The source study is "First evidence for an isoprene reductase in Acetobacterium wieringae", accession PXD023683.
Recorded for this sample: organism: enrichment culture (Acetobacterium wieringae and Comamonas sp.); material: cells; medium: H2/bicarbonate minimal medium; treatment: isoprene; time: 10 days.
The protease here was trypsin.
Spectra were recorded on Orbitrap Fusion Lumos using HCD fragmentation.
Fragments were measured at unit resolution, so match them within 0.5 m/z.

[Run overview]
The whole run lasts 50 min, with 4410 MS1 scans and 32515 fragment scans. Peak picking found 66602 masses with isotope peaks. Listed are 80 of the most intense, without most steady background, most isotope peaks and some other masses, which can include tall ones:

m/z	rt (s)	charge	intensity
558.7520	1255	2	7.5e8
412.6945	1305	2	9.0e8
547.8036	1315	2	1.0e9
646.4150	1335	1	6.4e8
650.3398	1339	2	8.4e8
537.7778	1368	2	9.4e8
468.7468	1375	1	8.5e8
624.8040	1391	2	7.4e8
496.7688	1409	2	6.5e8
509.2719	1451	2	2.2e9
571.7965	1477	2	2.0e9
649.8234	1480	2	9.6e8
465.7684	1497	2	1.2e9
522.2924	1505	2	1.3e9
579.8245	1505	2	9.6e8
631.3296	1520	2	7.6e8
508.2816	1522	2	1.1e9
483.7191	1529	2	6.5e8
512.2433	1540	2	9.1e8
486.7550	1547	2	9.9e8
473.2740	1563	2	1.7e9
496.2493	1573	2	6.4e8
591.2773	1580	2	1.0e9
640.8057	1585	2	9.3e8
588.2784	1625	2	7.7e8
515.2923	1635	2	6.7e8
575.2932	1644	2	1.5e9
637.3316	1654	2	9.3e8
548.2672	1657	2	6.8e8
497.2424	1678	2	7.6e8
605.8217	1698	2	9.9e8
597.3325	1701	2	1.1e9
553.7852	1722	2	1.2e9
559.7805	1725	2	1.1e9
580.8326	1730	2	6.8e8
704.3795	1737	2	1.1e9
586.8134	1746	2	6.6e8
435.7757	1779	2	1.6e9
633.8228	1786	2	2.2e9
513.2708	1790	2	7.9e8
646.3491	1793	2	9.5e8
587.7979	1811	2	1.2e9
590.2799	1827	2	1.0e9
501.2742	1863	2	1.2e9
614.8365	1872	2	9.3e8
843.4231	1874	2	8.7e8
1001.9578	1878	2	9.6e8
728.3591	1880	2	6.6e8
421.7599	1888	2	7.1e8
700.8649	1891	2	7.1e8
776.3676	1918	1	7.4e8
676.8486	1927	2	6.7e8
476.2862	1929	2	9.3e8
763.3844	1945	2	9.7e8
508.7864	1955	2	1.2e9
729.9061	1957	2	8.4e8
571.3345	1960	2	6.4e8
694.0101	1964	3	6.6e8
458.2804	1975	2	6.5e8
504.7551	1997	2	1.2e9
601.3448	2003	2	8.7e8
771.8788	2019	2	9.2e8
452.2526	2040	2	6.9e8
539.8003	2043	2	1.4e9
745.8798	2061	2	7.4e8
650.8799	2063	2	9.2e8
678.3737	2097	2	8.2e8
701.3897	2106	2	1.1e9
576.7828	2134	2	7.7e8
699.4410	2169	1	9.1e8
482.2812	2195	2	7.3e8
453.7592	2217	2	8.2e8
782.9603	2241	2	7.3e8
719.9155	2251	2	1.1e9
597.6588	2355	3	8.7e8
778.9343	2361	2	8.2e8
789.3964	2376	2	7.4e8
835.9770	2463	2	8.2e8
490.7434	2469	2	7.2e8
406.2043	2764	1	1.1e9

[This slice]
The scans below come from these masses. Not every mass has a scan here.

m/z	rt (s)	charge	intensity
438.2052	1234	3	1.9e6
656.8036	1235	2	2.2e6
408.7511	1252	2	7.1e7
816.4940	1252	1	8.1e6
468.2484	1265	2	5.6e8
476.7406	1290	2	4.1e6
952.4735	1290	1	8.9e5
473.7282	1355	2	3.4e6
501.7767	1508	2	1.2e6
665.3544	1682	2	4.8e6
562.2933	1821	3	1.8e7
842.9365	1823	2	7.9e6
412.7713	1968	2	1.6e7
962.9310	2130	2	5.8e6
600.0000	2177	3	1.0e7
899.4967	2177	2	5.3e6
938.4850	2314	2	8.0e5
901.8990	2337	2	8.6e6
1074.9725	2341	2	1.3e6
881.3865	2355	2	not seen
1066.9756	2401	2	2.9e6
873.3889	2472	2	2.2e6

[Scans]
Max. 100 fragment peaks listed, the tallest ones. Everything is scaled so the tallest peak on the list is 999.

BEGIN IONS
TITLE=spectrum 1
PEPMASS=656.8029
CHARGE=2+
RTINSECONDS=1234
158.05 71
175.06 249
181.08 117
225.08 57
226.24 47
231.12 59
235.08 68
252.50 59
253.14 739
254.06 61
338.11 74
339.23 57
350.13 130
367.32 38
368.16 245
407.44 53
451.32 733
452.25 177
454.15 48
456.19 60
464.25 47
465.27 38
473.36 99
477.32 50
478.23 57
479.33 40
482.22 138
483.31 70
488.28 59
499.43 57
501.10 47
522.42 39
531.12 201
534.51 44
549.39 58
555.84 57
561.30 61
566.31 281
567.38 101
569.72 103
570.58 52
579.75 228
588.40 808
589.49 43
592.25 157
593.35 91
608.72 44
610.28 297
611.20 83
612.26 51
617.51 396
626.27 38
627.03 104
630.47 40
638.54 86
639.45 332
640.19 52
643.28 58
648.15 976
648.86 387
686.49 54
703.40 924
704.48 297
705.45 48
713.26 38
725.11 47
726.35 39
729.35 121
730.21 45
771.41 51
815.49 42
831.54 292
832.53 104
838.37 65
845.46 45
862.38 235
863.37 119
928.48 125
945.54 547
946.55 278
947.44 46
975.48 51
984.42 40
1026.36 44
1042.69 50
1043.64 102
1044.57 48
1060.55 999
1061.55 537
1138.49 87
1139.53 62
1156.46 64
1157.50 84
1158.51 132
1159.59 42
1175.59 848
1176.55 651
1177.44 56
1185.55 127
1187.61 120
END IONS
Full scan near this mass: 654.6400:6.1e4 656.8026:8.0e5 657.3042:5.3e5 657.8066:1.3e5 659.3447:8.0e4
Matched peaks: 175.06 y1; 338.11 y2; 451.32 y3; 566.31 y4; 703.40 y5; 831.54 y6; 945.54 y7; 473.36 y7^2; 1060.55 y8; 531.12 y8^2; 1175.59 y9; 588.40 y9^2; 253.14 b2; 368.16 b3; 482.22 b4; 610.28 b5; 862.38 b7; 975.48 b8; 1138.49 b9; 158.05 y1-NH3; 549.39 y4-NH3; 928.48 y7-NH3; 1157.50 y9-H2O; 1158.51 y9-NH3; 235.08 b2-H2O; 350.13 b3-H2O; 592.25 b5-H2O; 729.35 b6-H2O; 845.46 b7-NH3; 225.08 a2; 454.15 a4; 648.15 precursor-H2O^2; 452.25 y3 iso1; 567.38 y4 iso1; 611.20 b5 iso1; 704.48 y5 iso1; 730.21 b6-H2O iso1; 832.53 y6 iso1; 863.37 b7 iso1; 946.55 y7 iso1; 1061.55 y8 iso1; 1139.53 b9 iso1; 1159.59 y9-NH3 iso1; 1176.55 y9 iso1
ID: HDDNKHDLYR - 0.99

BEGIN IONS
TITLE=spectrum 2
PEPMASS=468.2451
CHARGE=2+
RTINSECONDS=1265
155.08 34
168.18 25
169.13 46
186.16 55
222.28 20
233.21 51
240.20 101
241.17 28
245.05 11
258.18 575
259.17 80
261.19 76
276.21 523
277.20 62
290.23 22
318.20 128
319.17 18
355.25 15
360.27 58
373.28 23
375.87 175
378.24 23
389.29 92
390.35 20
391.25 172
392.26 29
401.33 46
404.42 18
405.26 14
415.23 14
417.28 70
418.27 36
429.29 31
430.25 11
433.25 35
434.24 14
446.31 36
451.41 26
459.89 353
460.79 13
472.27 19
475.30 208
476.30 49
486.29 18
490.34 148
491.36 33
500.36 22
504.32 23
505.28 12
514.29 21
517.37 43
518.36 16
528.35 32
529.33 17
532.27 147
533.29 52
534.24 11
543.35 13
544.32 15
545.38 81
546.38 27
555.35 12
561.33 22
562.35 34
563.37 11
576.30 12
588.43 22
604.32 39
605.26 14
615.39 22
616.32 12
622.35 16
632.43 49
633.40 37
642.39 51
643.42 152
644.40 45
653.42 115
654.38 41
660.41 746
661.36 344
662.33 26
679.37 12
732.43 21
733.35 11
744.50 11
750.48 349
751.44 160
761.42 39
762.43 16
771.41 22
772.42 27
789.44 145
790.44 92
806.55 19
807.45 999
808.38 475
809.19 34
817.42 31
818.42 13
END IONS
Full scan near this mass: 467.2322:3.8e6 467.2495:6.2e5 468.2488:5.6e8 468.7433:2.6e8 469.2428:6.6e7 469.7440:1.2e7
Matched peaks: 276.21 y2; 391.25 y3; 490.34 y4; 653.42 y5; 750.48 y6; 375.87 y6^2; 807.45 y7; 186.16 b2; 446.31 b4; 545.38 b5; 660.41 b6; 789.44 b7; 258.18 y2-H2O; 373.28 y3-H2O; 318.20 y5-H2O^2; 732.43 y6-H2O; 168.18 b2-H2O; 169.13 b2-NH3; 429.29 b4-NH3; 528.35 b5-NH3; 642.39 b6-H2O; 643.42 b6-NH3; 771.41 b7-H2O; 772.42 b7-NH3; 517.37 a5; 632.43 a6; 761.42 a7; 392.26 y3 iso1; 430.25 b4-NH3 iso1; 491.36 y4 iso1; 546.38 b5 iso1; 644.40 b6-NH3 iso1; 654.38 y5 iso1; 661.36 b6 iso1; 733.35 y6-H2O iso1; 751.44 y6 iso1; 808.38 y7 iso1
ID: KGPYVDEK - 0.99

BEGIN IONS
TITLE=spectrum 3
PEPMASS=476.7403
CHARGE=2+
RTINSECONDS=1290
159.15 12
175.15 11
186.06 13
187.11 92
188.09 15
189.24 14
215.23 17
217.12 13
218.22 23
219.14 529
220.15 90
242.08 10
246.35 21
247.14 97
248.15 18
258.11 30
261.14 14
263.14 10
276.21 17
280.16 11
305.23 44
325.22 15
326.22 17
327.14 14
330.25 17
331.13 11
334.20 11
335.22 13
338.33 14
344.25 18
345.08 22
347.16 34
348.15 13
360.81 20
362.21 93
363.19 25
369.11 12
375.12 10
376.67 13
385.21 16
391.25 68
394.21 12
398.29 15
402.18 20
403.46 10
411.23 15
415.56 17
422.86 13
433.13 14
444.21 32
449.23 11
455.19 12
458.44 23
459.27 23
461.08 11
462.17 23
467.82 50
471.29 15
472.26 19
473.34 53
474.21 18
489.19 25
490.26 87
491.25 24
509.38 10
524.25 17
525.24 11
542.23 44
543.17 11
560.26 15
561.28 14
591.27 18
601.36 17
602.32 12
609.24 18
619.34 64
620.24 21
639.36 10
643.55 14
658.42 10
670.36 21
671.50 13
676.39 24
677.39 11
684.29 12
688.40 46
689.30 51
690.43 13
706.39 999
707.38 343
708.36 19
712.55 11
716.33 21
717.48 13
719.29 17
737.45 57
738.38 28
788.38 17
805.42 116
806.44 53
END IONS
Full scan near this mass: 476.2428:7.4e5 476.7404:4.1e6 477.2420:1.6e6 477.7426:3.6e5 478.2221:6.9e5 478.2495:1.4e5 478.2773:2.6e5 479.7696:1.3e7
Matched peaks: 218.22 y2; 305.23 y3; 362.21 y4; 490.26 y5; 619.34 y6; 706.39 y7; 805.42 y8; 247.14 b2; 806.44 b8; 473.34 y5-NH3; 688.40 y7-H2O; 689.30 y7-NH3; 219.14 a2; 467.82 precursor-H2O^2; 363.19 y4 iso1; 474.21 y5-NH3 iso1; 491.25 y5 iso1; 620.24 y6 iso1; 690.43 y7-NH3 iso1; 707.38 y7 iso1
ID: FVSEQGSAK - 0.99

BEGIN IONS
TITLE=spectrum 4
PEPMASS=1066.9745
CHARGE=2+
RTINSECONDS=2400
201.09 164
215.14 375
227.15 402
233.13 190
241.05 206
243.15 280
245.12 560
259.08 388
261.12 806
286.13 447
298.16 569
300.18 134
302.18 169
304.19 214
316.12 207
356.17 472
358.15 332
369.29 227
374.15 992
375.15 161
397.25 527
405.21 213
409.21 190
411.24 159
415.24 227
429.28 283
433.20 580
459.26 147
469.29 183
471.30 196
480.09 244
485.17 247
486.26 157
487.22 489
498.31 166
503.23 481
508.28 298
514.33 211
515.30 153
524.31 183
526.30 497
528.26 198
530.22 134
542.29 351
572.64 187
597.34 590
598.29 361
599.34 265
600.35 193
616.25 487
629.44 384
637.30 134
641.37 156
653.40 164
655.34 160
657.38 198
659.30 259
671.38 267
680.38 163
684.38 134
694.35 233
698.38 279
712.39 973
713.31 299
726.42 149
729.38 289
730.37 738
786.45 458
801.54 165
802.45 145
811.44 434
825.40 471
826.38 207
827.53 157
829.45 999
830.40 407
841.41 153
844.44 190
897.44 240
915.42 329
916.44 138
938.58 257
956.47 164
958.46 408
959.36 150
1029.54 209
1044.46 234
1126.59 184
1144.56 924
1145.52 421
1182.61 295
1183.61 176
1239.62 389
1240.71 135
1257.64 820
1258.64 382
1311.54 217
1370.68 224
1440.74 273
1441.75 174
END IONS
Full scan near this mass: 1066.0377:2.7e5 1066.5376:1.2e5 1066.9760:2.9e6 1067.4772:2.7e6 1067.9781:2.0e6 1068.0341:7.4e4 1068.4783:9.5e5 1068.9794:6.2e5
Matched peaks: 261.12 y2; 233.13 b2; 304.19 b3; 433.20 b4; 530.22 b5; 659.30 b6; 730.37 b7; 829.45 b8; 958.46 b9; 1029.54 b10; 1144.56 b11; 1257.64 b12; 1370.68 b13; 243.15 y2-H2O; 215.14 b2-H2O; 286.13 b3-H2O; 415.24 b4-H2O; 641.37 b6-H2O; 712.39 b7-H2O; 811.44 b8-H2O; 1126.59 b11-H2O; 1239.62 b12-H2O; 405.21 a4; 801.54 a8; 713.31 b7-H2O iso1; 830.40 b8 iso1; 959.36 b9 iso1; 1145.52 b11 iso1; 1240.71 b12-H2O iso1; 1258.64 b12 iso1
ID: MTAEPEAVEADLLEDEEIE - 0.99

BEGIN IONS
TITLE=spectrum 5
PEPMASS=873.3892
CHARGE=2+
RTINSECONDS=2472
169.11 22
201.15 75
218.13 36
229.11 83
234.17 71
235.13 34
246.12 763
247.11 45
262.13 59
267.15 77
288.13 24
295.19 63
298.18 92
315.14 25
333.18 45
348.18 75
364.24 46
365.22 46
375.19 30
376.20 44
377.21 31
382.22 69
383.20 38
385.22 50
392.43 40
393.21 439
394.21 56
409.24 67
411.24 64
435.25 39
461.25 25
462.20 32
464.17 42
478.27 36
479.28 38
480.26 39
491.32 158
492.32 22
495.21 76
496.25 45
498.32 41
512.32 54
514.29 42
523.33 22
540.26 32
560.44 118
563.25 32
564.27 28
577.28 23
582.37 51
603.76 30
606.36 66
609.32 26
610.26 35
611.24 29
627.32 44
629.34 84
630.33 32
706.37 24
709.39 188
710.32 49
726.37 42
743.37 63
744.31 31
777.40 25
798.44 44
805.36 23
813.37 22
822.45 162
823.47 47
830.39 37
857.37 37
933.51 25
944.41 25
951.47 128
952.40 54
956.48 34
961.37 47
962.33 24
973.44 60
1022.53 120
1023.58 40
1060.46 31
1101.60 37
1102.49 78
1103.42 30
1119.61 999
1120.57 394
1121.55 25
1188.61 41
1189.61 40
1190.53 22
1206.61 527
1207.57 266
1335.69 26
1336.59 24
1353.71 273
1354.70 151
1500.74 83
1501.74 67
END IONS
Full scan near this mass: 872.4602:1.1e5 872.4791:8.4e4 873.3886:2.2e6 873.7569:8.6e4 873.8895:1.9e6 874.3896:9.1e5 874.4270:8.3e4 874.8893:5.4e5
Matched peaks: 491.32 y4; 606.36 y5; 709.39 y6; 822.45 y7; 951.47 y8; 1022.53 y9; 1119.61 y10; 560.44 y10^2; 1206.61 y11; 1353.71 y12; 1500.74 y13; 246.12 b2; 393.21 b3; 540.26 b4; 627.32 b5; 933.51 y8-H2O; 1101.60 y10-H2O; 1188.61 y11-H2O; 1335.69 y12-H2O; 229.11 b2-NH3; 375.19 b3-H2O; 376.20 b3-NH3; 523.33 b4-NH3; 609.32 b5-H2O; 610.26 b5-NH3; 706.37 b6-H2O; 777.40 b7-H2O; 218.13 a2; 365.22 a3; 512.32 a4; 394.21 b3 iso1; 492.32 y4 iso1; 710.32 y6 iso1; 823.47 y7 iso1; 952.40 y8 iso1; 1023.58 y9 iso1; 1120.57 y10 iso1; 1207.57 y11 iso1; 1354.70 y12 iso1; 1501.74 y13 iso1
ID: MNFFSPAEICDNMVK - 0.98

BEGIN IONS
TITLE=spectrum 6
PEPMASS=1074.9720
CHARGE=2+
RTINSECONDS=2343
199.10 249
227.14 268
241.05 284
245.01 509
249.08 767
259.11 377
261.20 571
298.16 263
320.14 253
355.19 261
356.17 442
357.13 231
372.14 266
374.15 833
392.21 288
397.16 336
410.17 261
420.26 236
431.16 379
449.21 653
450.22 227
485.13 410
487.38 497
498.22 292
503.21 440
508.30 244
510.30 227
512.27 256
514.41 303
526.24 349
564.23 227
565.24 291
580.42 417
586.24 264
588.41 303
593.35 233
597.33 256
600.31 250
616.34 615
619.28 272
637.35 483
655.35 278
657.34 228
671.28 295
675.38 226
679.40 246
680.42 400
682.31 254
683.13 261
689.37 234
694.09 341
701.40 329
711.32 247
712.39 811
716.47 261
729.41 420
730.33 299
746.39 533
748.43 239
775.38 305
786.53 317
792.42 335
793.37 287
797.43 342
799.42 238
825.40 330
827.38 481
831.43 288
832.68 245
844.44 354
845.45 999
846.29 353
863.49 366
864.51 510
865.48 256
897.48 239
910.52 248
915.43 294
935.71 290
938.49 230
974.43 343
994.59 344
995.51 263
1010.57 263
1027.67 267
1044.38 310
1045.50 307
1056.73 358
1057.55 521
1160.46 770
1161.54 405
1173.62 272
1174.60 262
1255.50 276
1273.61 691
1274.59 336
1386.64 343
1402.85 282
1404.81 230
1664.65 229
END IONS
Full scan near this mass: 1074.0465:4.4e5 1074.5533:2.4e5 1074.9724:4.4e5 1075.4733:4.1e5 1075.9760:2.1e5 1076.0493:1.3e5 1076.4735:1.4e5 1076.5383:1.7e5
Compared with scan 4, the neutral mass is about 15.99 Da heavier. The peaks in common include that scan's y2. Shifted by that mass: scan 4's b2 to 249.08, b3 to 320.14, b4 to 449.21, b6 to 675.38, b7 to 746.39.
Matched peaks: 261.20 y2; 249.08 b2; 320.14 b3; 449.21 b4; 675.38 b6; 746.39 b7; 845.45 b8; 974.43 b9; 1160.46 b11; 1273.61 b12; 1386.64 b13; 372.14 y3-H2O; 431.16 b4-H2O; 657.34 b6-H2O; 827.38 b8-H2O; 1255.50 b12-H2O; 450.22 b4 iso1; 846.29 b8 iso1; 1161.54 b11 iso1; 1274.59 b12 iso1
ID: M[+15.9949]TAEPEAVEADLLEDEEIE - 0.99

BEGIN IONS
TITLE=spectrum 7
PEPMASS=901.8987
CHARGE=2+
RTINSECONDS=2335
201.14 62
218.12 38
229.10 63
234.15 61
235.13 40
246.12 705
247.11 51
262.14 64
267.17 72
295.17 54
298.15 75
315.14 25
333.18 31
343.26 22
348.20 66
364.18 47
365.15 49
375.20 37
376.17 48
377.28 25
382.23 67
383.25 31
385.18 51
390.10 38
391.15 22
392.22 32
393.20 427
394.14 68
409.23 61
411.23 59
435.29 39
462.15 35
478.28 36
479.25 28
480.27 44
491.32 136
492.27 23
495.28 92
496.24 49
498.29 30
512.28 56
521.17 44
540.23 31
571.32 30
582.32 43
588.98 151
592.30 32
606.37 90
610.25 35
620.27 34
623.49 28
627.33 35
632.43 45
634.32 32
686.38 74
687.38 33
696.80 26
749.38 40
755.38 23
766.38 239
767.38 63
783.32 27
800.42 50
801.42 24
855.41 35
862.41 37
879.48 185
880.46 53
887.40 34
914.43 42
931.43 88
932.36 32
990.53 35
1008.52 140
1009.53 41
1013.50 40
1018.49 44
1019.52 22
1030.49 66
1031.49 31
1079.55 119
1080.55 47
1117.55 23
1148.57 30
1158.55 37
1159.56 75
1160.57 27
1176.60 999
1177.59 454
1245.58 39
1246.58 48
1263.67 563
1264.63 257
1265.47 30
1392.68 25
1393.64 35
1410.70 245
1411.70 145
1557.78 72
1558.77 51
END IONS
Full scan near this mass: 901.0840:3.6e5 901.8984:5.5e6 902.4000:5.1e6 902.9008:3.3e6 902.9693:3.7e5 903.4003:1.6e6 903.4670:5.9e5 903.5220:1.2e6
Compared with scan 5, the neutral mass is about 57.02 Da heavier. The peaks in common include scan 5's b2, b3, b5, y4 and y5. Shifted by that mass: scan 5's y6 to 766.38, y7 to 879.48, y8 to 1008.52, y9 to 1079.55, y10 to 1176.60.
Matched peaks: 377.28 y3; 491.32 y4; 606.37 y5; 766.38 y6; 879.48 y7; 1008.52 y8; 1079.55 y9; 1176.60 y10; 588.98 y10^2; 1263.67 y11; 1410.70 y12; 246.12 b2; 393.20 b3; 627.33 b5; 749.38 y6-NH3; 862.41 y7-NH3; 990.53 y8-H2O; 1158.55 y10-H2O; 1159.56 y10-NH3; 1245.58 y11-H2O; 1246.58 y11-NH3; 1392.68 y12-H2O; 1393.64 y12-NH3; 229.10 b2-NH3; 375.20 b3-H2O; 376.17 b3-NH3; 610.25 b5-NH3; 218.12 a2; 365.15 a3; 512.28 a4; 394.14 b3 iso1; 492.27 y4 iso1; 880.46 y7 iso1; 1080.55 y9 iso1; 1160.57 y10-NH3 iso1; 1177.59 y10 iso1; 1264.63 y11 iso1; 1411.70 y12 iso1
ID: MNFFSPAEIC[+57.0215]DNMVK - 0.98

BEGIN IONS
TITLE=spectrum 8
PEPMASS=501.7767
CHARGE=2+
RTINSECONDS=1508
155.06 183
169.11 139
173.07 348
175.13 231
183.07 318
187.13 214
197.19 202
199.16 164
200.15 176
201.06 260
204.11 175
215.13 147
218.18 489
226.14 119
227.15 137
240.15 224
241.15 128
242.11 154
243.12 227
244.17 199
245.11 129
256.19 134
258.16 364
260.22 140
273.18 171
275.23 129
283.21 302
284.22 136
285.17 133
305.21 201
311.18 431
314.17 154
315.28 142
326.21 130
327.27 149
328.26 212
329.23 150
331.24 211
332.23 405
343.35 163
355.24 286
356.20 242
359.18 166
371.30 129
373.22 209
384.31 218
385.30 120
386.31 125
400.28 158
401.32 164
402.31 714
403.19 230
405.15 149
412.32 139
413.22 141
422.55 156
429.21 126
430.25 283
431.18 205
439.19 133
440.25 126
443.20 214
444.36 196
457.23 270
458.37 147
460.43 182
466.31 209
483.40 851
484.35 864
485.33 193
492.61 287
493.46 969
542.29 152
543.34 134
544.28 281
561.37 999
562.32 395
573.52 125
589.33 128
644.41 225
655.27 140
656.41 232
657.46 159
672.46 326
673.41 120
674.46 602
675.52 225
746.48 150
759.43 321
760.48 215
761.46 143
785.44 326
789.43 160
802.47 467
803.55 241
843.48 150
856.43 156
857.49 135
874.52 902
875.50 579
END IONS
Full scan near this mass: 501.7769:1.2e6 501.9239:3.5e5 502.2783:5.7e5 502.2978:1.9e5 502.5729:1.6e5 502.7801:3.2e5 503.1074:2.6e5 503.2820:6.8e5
Matched peaks: 218.18 y2; 444.36 y4; 644.41 y6; 759.43 y7; 874.52 y8; 244.17 b2; 359.18 b3; 430.25 b4; 672.46 b6; 785.44 b7; 200.15 y2-H2O; 226.14 b2-H2O; 227.15 b2-NH3; 413.22 b4-NH3; 542.29 b5-NH3; 331.24 y3 or a3; 673.41 b6 iso1; 875.50 y8 iso1
ID: KDDAELLAK - 0.98

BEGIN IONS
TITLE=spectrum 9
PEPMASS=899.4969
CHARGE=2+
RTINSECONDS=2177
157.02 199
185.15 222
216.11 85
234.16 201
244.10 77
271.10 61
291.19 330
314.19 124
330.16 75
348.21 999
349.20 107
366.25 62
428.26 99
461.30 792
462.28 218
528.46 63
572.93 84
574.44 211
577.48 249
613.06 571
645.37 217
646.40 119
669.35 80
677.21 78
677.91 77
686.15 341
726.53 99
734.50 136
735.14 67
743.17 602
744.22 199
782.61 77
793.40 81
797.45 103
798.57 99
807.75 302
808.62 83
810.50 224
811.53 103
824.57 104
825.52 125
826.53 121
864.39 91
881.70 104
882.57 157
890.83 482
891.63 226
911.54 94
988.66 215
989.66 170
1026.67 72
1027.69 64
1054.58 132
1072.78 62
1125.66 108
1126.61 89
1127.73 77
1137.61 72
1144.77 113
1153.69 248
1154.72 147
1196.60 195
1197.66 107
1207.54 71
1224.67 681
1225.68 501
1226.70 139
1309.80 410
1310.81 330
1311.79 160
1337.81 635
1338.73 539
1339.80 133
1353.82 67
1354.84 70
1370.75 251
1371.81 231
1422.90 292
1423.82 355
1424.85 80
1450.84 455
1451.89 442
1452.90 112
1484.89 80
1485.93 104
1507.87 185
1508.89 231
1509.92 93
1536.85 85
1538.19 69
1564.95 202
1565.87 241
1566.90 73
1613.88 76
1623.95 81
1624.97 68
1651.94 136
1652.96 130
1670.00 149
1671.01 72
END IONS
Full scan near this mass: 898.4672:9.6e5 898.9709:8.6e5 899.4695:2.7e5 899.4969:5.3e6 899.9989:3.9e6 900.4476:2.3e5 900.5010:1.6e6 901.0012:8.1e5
Matched peaks: 234.16 y2; 291.19 y3; 348.21 y4; 461.30 y5; 574.44 y6; 645.37 y7; 988.66 y10; 1144.77 y11; 572.93 y11^2; 1370.75 y13; 686.15 y13^2; 1484.89 y14; 743.17 y14^2; 1613.88 y15; 807.75 y15^2; 185.15 b2; 314.19 b3; 428.26 b4; 810.50 b7; 1054.58 b9; 1153.69 b10; 577.48 b10^2; 1224.67 b11; 613.06 b11^2; 1337.81 b12; 669.35 b12^2; 1450.84 b13; 1507.87 b14; 1564.95 b15; 1651.94 b16; 216.11 y2-H2O; 330.16 y4-H2O; 726.53 y8-H2O; 1353.82 y13-NH3; 793.40 b7-NH3; 1207.54 b11-NH3; 1026.67 a9; 1125.66 a10; 1536.85 a15; 1623.95 a16; 890.83 precursor-H2O^2; 462.28 y5 iso1; 646.40 y7 iso1; 811.53 b7 iso1; 989.66 y10 iso1; 1154.72 b10 iso1; 1225.68 b11 iso1; 1338.73 b12 iso1; 1354.84 y13-NH3 iso1; 1371.81 y13 iso1; 1451.89 b13 iso1; 1565.87 b15 iso1; 1652.96 b16 iso1
ID: ALENPERPFVAILGGSK - 0.99

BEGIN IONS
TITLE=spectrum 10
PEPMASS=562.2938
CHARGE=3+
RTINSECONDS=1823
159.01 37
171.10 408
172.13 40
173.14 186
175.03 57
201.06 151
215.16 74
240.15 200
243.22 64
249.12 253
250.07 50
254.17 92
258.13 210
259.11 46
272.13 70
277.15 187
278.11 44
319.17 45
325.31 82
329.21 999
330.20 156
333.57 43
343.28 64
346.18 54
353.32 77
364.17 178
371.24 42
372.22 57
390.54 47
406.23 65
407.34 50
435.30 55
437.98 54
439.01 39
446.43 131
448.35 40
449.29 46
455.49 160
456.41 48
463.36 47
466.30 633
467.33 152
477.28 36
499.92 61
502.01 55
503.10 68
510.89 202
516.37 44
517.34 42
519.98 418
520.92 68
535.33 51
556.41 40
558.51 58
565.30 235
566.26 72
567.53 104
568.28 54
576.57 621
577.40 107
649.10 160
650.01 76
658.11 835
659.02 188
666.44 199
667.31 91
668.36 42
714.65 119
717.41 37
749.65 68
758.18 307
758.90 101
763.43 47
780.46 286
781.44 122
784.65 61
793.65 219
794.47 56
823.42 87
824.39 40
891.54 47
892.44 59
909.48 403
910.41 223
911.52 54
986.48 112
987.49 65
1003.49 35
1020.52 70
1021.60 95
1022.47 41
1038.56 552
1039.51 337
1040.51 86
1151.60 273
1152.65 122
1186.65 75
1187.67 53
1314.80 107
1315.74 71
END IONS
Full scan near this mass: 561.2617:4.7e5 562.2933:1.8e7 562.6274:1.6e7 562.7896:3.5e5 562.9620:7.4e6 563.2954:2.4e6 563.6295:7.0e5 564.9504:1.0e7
Matched peaks: 329.21 y3; 466.30 y4; 565.30 y5; 666.44 y6; 780.46 y7; 909.48 y8; 455.49 y8^2; 1038.56 y9; 519.98 y9^2; 1151.60 y10; 576.57 y10^2; 1314.80 y11; 658.11 y11^2; 714.65 y12^2; 758.18 y13^2; 793.65 y14^2; 171.10 b2; 258.13 b3; 371.24 b4; 215.16 y2-NH3; 449.29 y4-NH3; 763.43 y7-NH3; 892.44 y8-NH3; 446.43 y8-H2O^2; 1020.52 y9-H2O; 567.53 y10-H2O^2; 240.15 b3-H2O; 353.32 b4-H2O; 516.37 b5-H2O; 343.28 a4; 467.33 y4 iso1; 566.26 y5 iso1; 667.31 y6 iso1; 781.44 y7 iso1; 910.41 y8 iso1; 1039.51 y9 iso1; 1152.65 y10 iso1; 1315.74 y11 iso1
ID: VASLYLEENTVHPGR - 0.99

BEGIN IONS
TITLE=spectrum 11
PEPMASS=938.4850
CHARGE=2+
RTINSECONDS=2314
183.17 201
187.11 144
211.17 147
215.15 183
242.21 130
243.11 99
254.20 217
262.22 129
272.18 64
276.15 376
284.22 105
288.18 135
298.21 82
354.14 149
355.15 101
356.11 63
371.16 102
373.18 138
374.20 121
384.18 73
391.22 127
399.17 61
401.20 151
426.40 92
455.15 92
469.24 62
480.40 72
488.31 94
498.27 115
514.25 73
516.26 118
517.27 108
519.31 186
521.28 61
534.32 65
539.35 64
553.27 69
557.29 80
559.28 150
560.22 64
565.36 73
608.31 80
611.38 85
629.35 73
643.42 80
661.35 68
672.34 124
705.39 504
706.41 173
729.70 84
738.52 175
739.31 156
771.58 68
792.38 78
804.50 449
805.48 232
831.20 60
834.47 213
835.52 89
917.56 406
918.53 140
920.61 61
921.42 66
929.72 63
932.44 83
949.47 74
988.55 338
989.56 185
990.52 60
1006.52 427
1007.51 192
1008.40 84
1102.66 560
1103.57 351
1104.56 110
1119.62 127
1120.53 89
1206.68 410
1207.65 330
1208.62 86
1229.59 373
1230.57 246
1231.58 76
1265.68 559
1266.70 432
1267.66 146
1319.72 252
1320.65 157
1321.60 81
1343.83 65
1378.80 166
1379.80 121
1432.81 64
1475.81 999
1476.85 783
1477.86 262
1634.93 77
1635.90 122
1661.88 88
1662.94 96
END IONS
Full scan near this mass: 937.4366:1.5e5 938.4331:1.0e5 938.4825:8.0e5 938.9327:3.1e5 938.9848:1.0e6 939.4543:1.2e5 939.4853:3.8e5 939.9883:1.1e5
Matched peaks: 276.15 y2; 391.22 y3; 519.31 y4; 705.39 y5; 804.50 y6; 917.56 y7; 988.55 y8; 1102.66 y9; 1265.68 y10; 1378.80 y11; 1475.81 y12; 738.52 y12^2; 1661.88 y14; 215.15 b2; 272.18 b3; 401.20 b4; 498.27 b5; 611.38 b6; 254.20 b3-H2O; 384.18 b4-NH3; 480.40 b5-H2O; 187.11 a2; 373.18 a4 or y3-H2O; 929.72 precursor-H2O^2; 706.41 y5 iso1; 805.48 y6 iso1; 918.53 y7 iso1; 989.56 y8 iso1; 1103.57 y9 iso1; 1266.70 y10 iso1; 1379.80 y11 iso1; 1476.85 y12 iso1; 1662.94 y14 iso1
ID: LTGEPLYNAIVWQDTR - 0.99

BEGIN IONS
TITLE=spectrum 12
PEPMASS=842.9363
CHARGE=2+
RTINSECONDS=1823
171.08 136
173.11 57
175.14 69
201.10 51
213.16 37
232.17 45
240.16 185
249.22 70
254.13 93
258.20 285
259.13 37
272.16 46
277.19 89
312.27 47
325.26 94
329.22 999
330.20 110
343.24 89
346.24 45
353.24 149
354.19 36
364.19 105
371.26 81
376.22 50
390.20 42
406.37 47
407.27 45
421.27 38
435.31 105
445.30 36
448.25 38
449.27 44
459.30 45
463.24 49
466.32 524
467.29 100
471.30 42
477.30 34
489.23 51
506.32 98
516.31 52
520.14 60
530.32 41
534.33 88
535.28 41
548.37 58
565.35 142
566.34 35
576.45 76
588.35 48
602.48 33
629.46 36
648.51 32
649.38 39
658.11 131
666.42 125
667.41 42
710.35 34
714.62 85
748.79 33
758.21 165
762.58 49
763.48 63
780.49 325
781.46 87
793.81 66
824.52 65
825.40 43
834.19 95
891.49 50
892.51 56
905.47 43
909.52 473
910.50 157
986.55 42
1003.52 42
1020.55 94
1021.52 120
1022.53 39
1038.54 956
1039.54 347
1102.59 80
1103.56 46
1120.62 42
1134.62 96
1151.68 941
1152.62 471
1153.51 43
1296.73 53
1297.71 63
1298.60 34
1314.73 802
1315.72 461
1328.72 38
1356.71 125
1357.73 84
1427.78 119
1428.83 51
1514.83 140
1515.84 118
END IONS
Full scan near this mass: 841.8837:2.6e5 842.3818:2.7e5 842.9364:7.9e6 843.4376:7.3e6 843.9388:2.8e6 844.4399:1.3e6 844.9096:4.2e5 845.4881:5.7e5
The same neutral mass as scan 10, at another charge and at about the same time. Shared peaks include scan 10's y8, y9, y10, y10^2, y11, y11^2, y12^2 and y13^2.
Matched peaks: 175.14 y1; 232.17 y2; 329.22 y3; 466.32 y4; 565.35 y5; 666.42 y6; 780.49 y7; 909.52 y8; 1038.54 y9; 1151.68 y10; 576.45 y10^2; 1314.73 y11; 658.11 y11^2; 1427.78 y12; 714.62 y12^2; 1514.83 y13; 758.21 y13^2; 171.08 b2; 258.20 b3; 371.26 b4; 534.33 b5; 905.47 b8; 1120.62 b10; 1356.71 b12; 312.27 y3-NH3; 448.25 y4-H2O; 449.27 y4-NH3; 548.37 y5-NH3; 763.48 y7-NH3; 891.49 y8-H2O; 892.51 y8-NH3; 1020.55 y9-H2O; 1021.52 y9-NH3; 1134.62 y10-NH3; 1296.73 y11-H2O; 1297.71 y11-NH3; 240.16 b3-H2O; 353.24 b4-H2O; 516.31 b5-H2O; 629.46 b6-H2O; 1102.59 b10-H2O; 343.24 a4; 506.32 a5; 1328.72 a12; 834.19 precursor-H2O^2; 354.19 b4-H2O iso1; 467.29 y4 iso1; 535.28 b5 iso1; 566.34 y5 iso1; 667.41 y6 iso1; 781.46 y7 iso1; 910.50 y8 iso1; 1022.53 y9-NH3 iso1; 1039.54 y9 iso1; 1152.62 y10 iso1; 1298.60 y11-NH3 iso1; 1315.72 y11 iso1; 1357.73 b12 iso1; 1428.83 y12 iso1; 1515.84 y13 iso1
ID: VASLYLEENTVHPGR - 0.99

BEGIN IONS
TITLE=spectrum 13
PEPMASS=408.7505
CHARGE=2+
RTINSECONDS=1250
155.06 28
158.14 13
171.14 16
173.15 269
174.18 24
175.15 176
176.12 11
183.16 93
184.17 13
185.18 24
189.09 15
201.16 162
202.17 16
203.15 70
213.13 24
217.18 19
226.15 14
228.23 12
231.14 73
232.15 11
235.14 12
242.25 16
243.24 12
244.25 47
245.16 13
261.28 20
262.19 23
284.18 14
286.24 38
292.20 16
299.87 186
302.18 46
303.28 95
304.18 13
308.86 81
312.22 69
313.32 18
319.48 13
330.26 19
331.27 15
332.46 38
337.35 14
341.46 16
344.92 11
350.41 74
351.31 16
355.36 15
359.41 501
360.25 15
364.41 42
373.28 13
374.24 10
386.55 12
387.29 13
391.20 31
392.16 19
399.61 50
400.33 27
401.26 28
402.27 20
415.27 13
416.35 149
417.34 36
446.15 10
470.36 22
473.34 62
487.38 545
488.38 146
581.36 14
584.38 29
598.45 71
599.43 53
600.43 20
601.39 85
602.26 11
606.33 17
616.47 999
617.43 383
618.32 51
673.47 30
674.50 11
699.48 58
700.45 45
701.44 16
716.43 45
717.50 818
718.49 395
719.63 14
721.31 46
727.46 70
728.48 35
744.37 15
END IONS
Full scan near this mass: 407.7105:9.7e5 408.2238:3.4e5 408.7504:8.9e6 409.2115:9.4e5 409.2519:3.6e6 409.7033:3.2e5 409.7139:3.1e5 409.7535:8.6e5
Matched peaks: 175.15 y1; 303.28 y2; 416.35 y3; 487.38 y4; 244.25 y4^2; 616.47 y5; 308.86 y5^2; 717.50 y6; 359.41 y6^2; 201.16 b2; 401.26 b4; 286.24 y2-NH3; 470.36 y4-NH3; 598.45 y5-H2O; 299.87 y5-H2O^2; 699.48 y6-H2O; 183.16 b2-H2O; 312.22 b3-H2O; 173.15 a2; 302.18 a3; 417.34 y3 iso1; 488.38 y4 iso1; 617.43 y5 iso1; 718.49 y6 iso1
ID: VTEAIKR - 0.95

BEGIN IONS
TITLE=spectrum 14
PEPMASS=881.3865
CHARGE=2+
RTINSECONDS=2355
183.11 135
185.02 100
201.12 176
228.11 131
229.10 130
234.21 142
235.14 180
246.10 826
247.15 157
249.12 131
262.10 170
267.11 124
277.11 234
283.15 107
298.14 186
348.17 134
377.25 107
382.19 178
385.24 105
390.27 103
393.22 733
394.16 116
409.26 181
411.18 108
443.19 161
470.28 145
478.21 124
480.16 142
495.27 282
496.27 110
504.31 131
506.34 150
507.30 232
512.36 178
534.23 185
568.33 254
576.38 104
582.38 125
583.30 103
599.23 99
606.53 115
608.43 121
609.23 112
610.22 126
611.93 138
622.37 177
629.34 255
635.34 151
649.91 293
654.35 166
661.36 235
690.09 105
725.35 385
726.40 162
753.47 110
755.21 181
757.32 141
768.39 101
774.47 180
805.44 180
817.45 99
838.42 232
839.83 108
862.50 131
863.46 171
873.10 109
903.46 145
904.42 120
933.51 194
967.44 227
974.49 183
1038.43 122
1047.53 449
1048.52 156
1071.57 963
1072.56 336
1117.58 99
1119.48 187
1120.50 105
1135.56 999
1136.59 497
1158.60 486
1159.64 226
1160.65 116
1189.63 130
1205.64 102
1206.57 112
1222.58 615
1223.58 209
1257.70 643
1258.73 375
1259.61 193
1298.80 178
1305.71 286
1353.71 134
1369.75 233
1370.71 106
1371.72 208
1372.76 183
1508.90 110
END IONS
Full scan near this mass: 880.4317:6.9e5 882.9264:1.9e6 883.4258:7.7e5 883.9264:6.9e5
Compared with scan 5, this peptide measures about 15.99 Da heavier. Shared peaks include that scan's b2. Shifted by that mass: scan 5's y4 to 507.30, y5 to 622.37, y6 to 725.35, y7 to 838.42, y8 to 967.44.
Matched peaks: 507.30 y4; 622.37 y5; 725.35 y6; 838.42 y7; 967.44 y8; 1038.43 y9; 1135.56 y10; 568.33 y10^2; 1222.58 y11; 611.93 y11^2; 1369.75 y12; 246.10 b2; 1117.58 y10-H2O; 228.11 b2-H2O; 610.22 b5-NH3; 512.36 a4; 599.23 a5; 393.22 y3 or b3; 726.40 y6 iso1; 1136.59 y10 iso1; 1223.58 y11 iso1; 1370.71 y12 iso1
ID: MNFFSPAEICDNM[+15.9949]VK - 0.98

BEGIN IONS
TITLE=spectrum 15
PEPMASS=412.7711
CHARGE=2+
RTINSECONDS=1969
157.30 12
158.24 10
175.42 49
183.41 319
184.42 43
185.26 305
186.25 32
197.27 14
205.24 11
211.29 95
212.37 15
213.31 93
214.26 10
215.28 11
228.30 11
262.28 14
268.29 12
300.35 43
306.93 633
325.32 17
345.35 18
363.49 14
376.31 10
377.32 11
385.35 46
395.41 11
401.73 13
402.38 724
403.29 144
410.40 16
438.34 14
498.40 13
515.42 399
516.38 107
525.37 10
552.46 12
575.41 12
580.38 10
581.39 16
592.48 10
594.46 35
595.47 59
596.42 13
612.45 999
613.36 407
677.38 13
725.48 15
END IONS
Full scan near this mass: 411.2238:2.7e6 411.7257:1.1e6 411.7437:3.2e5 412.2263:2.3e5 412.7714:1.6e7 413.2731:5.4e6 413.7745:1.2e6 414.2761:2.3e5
Matched peaks: 175.42 y1; 402.38 y4; 515.42 y5; 612.45 y6; 306.93 y6^2; 213.31 b2; 385.35 y4-NH3; 594.46 y6-H2O; 595.47 y6-NH3; 185.26 a2; 403.29 y4 iso1; 516.38 y5 iso1; 596.42 y6-NH3 iso1; 613.36 y6 iso1
ID: VLPIGGLR - 0.95

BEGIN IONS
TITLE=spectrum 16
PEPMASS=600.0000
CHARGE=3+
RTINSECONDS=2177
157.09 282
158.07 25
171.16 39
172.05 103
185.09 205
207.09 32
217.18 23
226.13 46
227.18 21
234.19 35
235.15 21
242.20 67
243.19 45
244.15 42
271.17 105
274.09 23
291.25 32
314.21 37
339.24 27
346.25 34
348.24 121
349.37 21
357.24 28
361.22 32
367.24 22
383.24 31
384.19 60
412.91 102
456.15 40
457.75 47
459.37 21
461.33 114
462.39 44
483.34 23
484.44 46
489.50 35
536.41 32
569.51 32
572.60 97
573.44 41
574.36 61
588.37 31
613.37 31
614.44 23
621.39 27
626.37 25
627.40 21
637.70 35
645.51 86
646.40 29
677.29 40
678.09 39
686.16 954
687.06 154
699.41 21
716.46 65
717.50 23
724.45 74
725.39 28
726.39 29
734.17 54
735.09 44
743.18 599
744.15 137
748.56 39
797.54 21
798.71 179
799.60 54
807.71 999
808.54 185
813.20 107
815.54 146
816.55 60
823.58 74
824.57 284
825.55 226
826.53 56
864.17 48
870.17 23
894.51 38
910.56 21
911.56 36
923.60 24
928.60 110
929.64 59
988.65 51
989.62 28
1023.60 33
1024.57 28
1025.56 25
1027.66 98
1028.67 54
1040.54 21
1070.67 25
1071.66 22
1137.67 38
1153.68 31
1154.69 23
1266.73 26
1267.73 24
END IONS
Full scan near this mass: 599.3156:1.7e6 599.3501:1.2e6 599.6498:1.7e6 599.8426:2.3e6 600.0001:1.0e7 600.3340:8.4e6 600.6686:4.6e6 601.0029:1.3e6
Same neutral mass as scan 9, in a different charge state and at about the same time. The peaks in common include scan 9's y4, y5, y6, y7, y10, y13^2, y14^2 and y15^2.
Matched peaks: 234.19 y2; 291.25 y3; 348.24 y4; 461.33 y5; 574.36 y6; 645.51 y7; 988.65 y10; 686.16 y13^2; 743.18 y14^2; 807.71 y15^2; 864.17 y16^2; 185.09 b2; 314.21 b3; 1153.68 b10; 798.71 y15-H2O^2; 157.09 a2; 462.39 y5 iso1; 646.40 y7 iso1; 989.62 y10 iso1; 1154.69 b10 iso1
ID: ALENPERPFVAILGGSK - 0.99

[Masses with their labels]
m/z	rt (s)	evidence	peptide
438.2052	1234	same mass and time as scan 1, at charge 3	HDDNKHDLYR
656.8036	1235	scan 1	HDDNKHDLYR
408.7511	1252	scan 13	VTEAIKR
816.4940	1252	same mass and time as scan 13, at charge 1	VTEAIKR
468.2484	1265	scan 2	KGPYVDEK
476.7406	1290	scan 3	FVSEQGSAK
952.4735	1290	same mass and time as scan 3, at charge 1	FVSEQGSAK
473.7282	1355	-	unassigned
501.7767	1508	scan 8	KDDAELLAK
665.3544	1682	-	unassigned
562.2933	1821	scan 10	VASLYLEENTVHPGR
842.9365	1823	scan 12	VASLYLEENTVHPGR
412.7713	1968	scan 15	VLPIGGLR
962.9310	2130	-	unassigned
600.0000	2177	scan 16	ALENPERPFVAILGGSK
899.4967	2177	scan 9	ALENPERPFVAILGGSK
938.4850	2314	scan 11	LTGEPLYNAIVWQDTR
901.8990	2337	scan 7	MNFFSPAEIC[+57.0215]DNMVK
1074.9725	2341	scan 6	M[+15.9949]TAEPEAVEADLLEDEEIE
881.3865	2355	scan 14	MNFFSPAEICDNM[+15.9949]VK
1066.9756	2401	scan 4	MTAEPEAVEADLLEDEEIE
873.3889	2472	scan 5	MNFFSPAEICDNMVK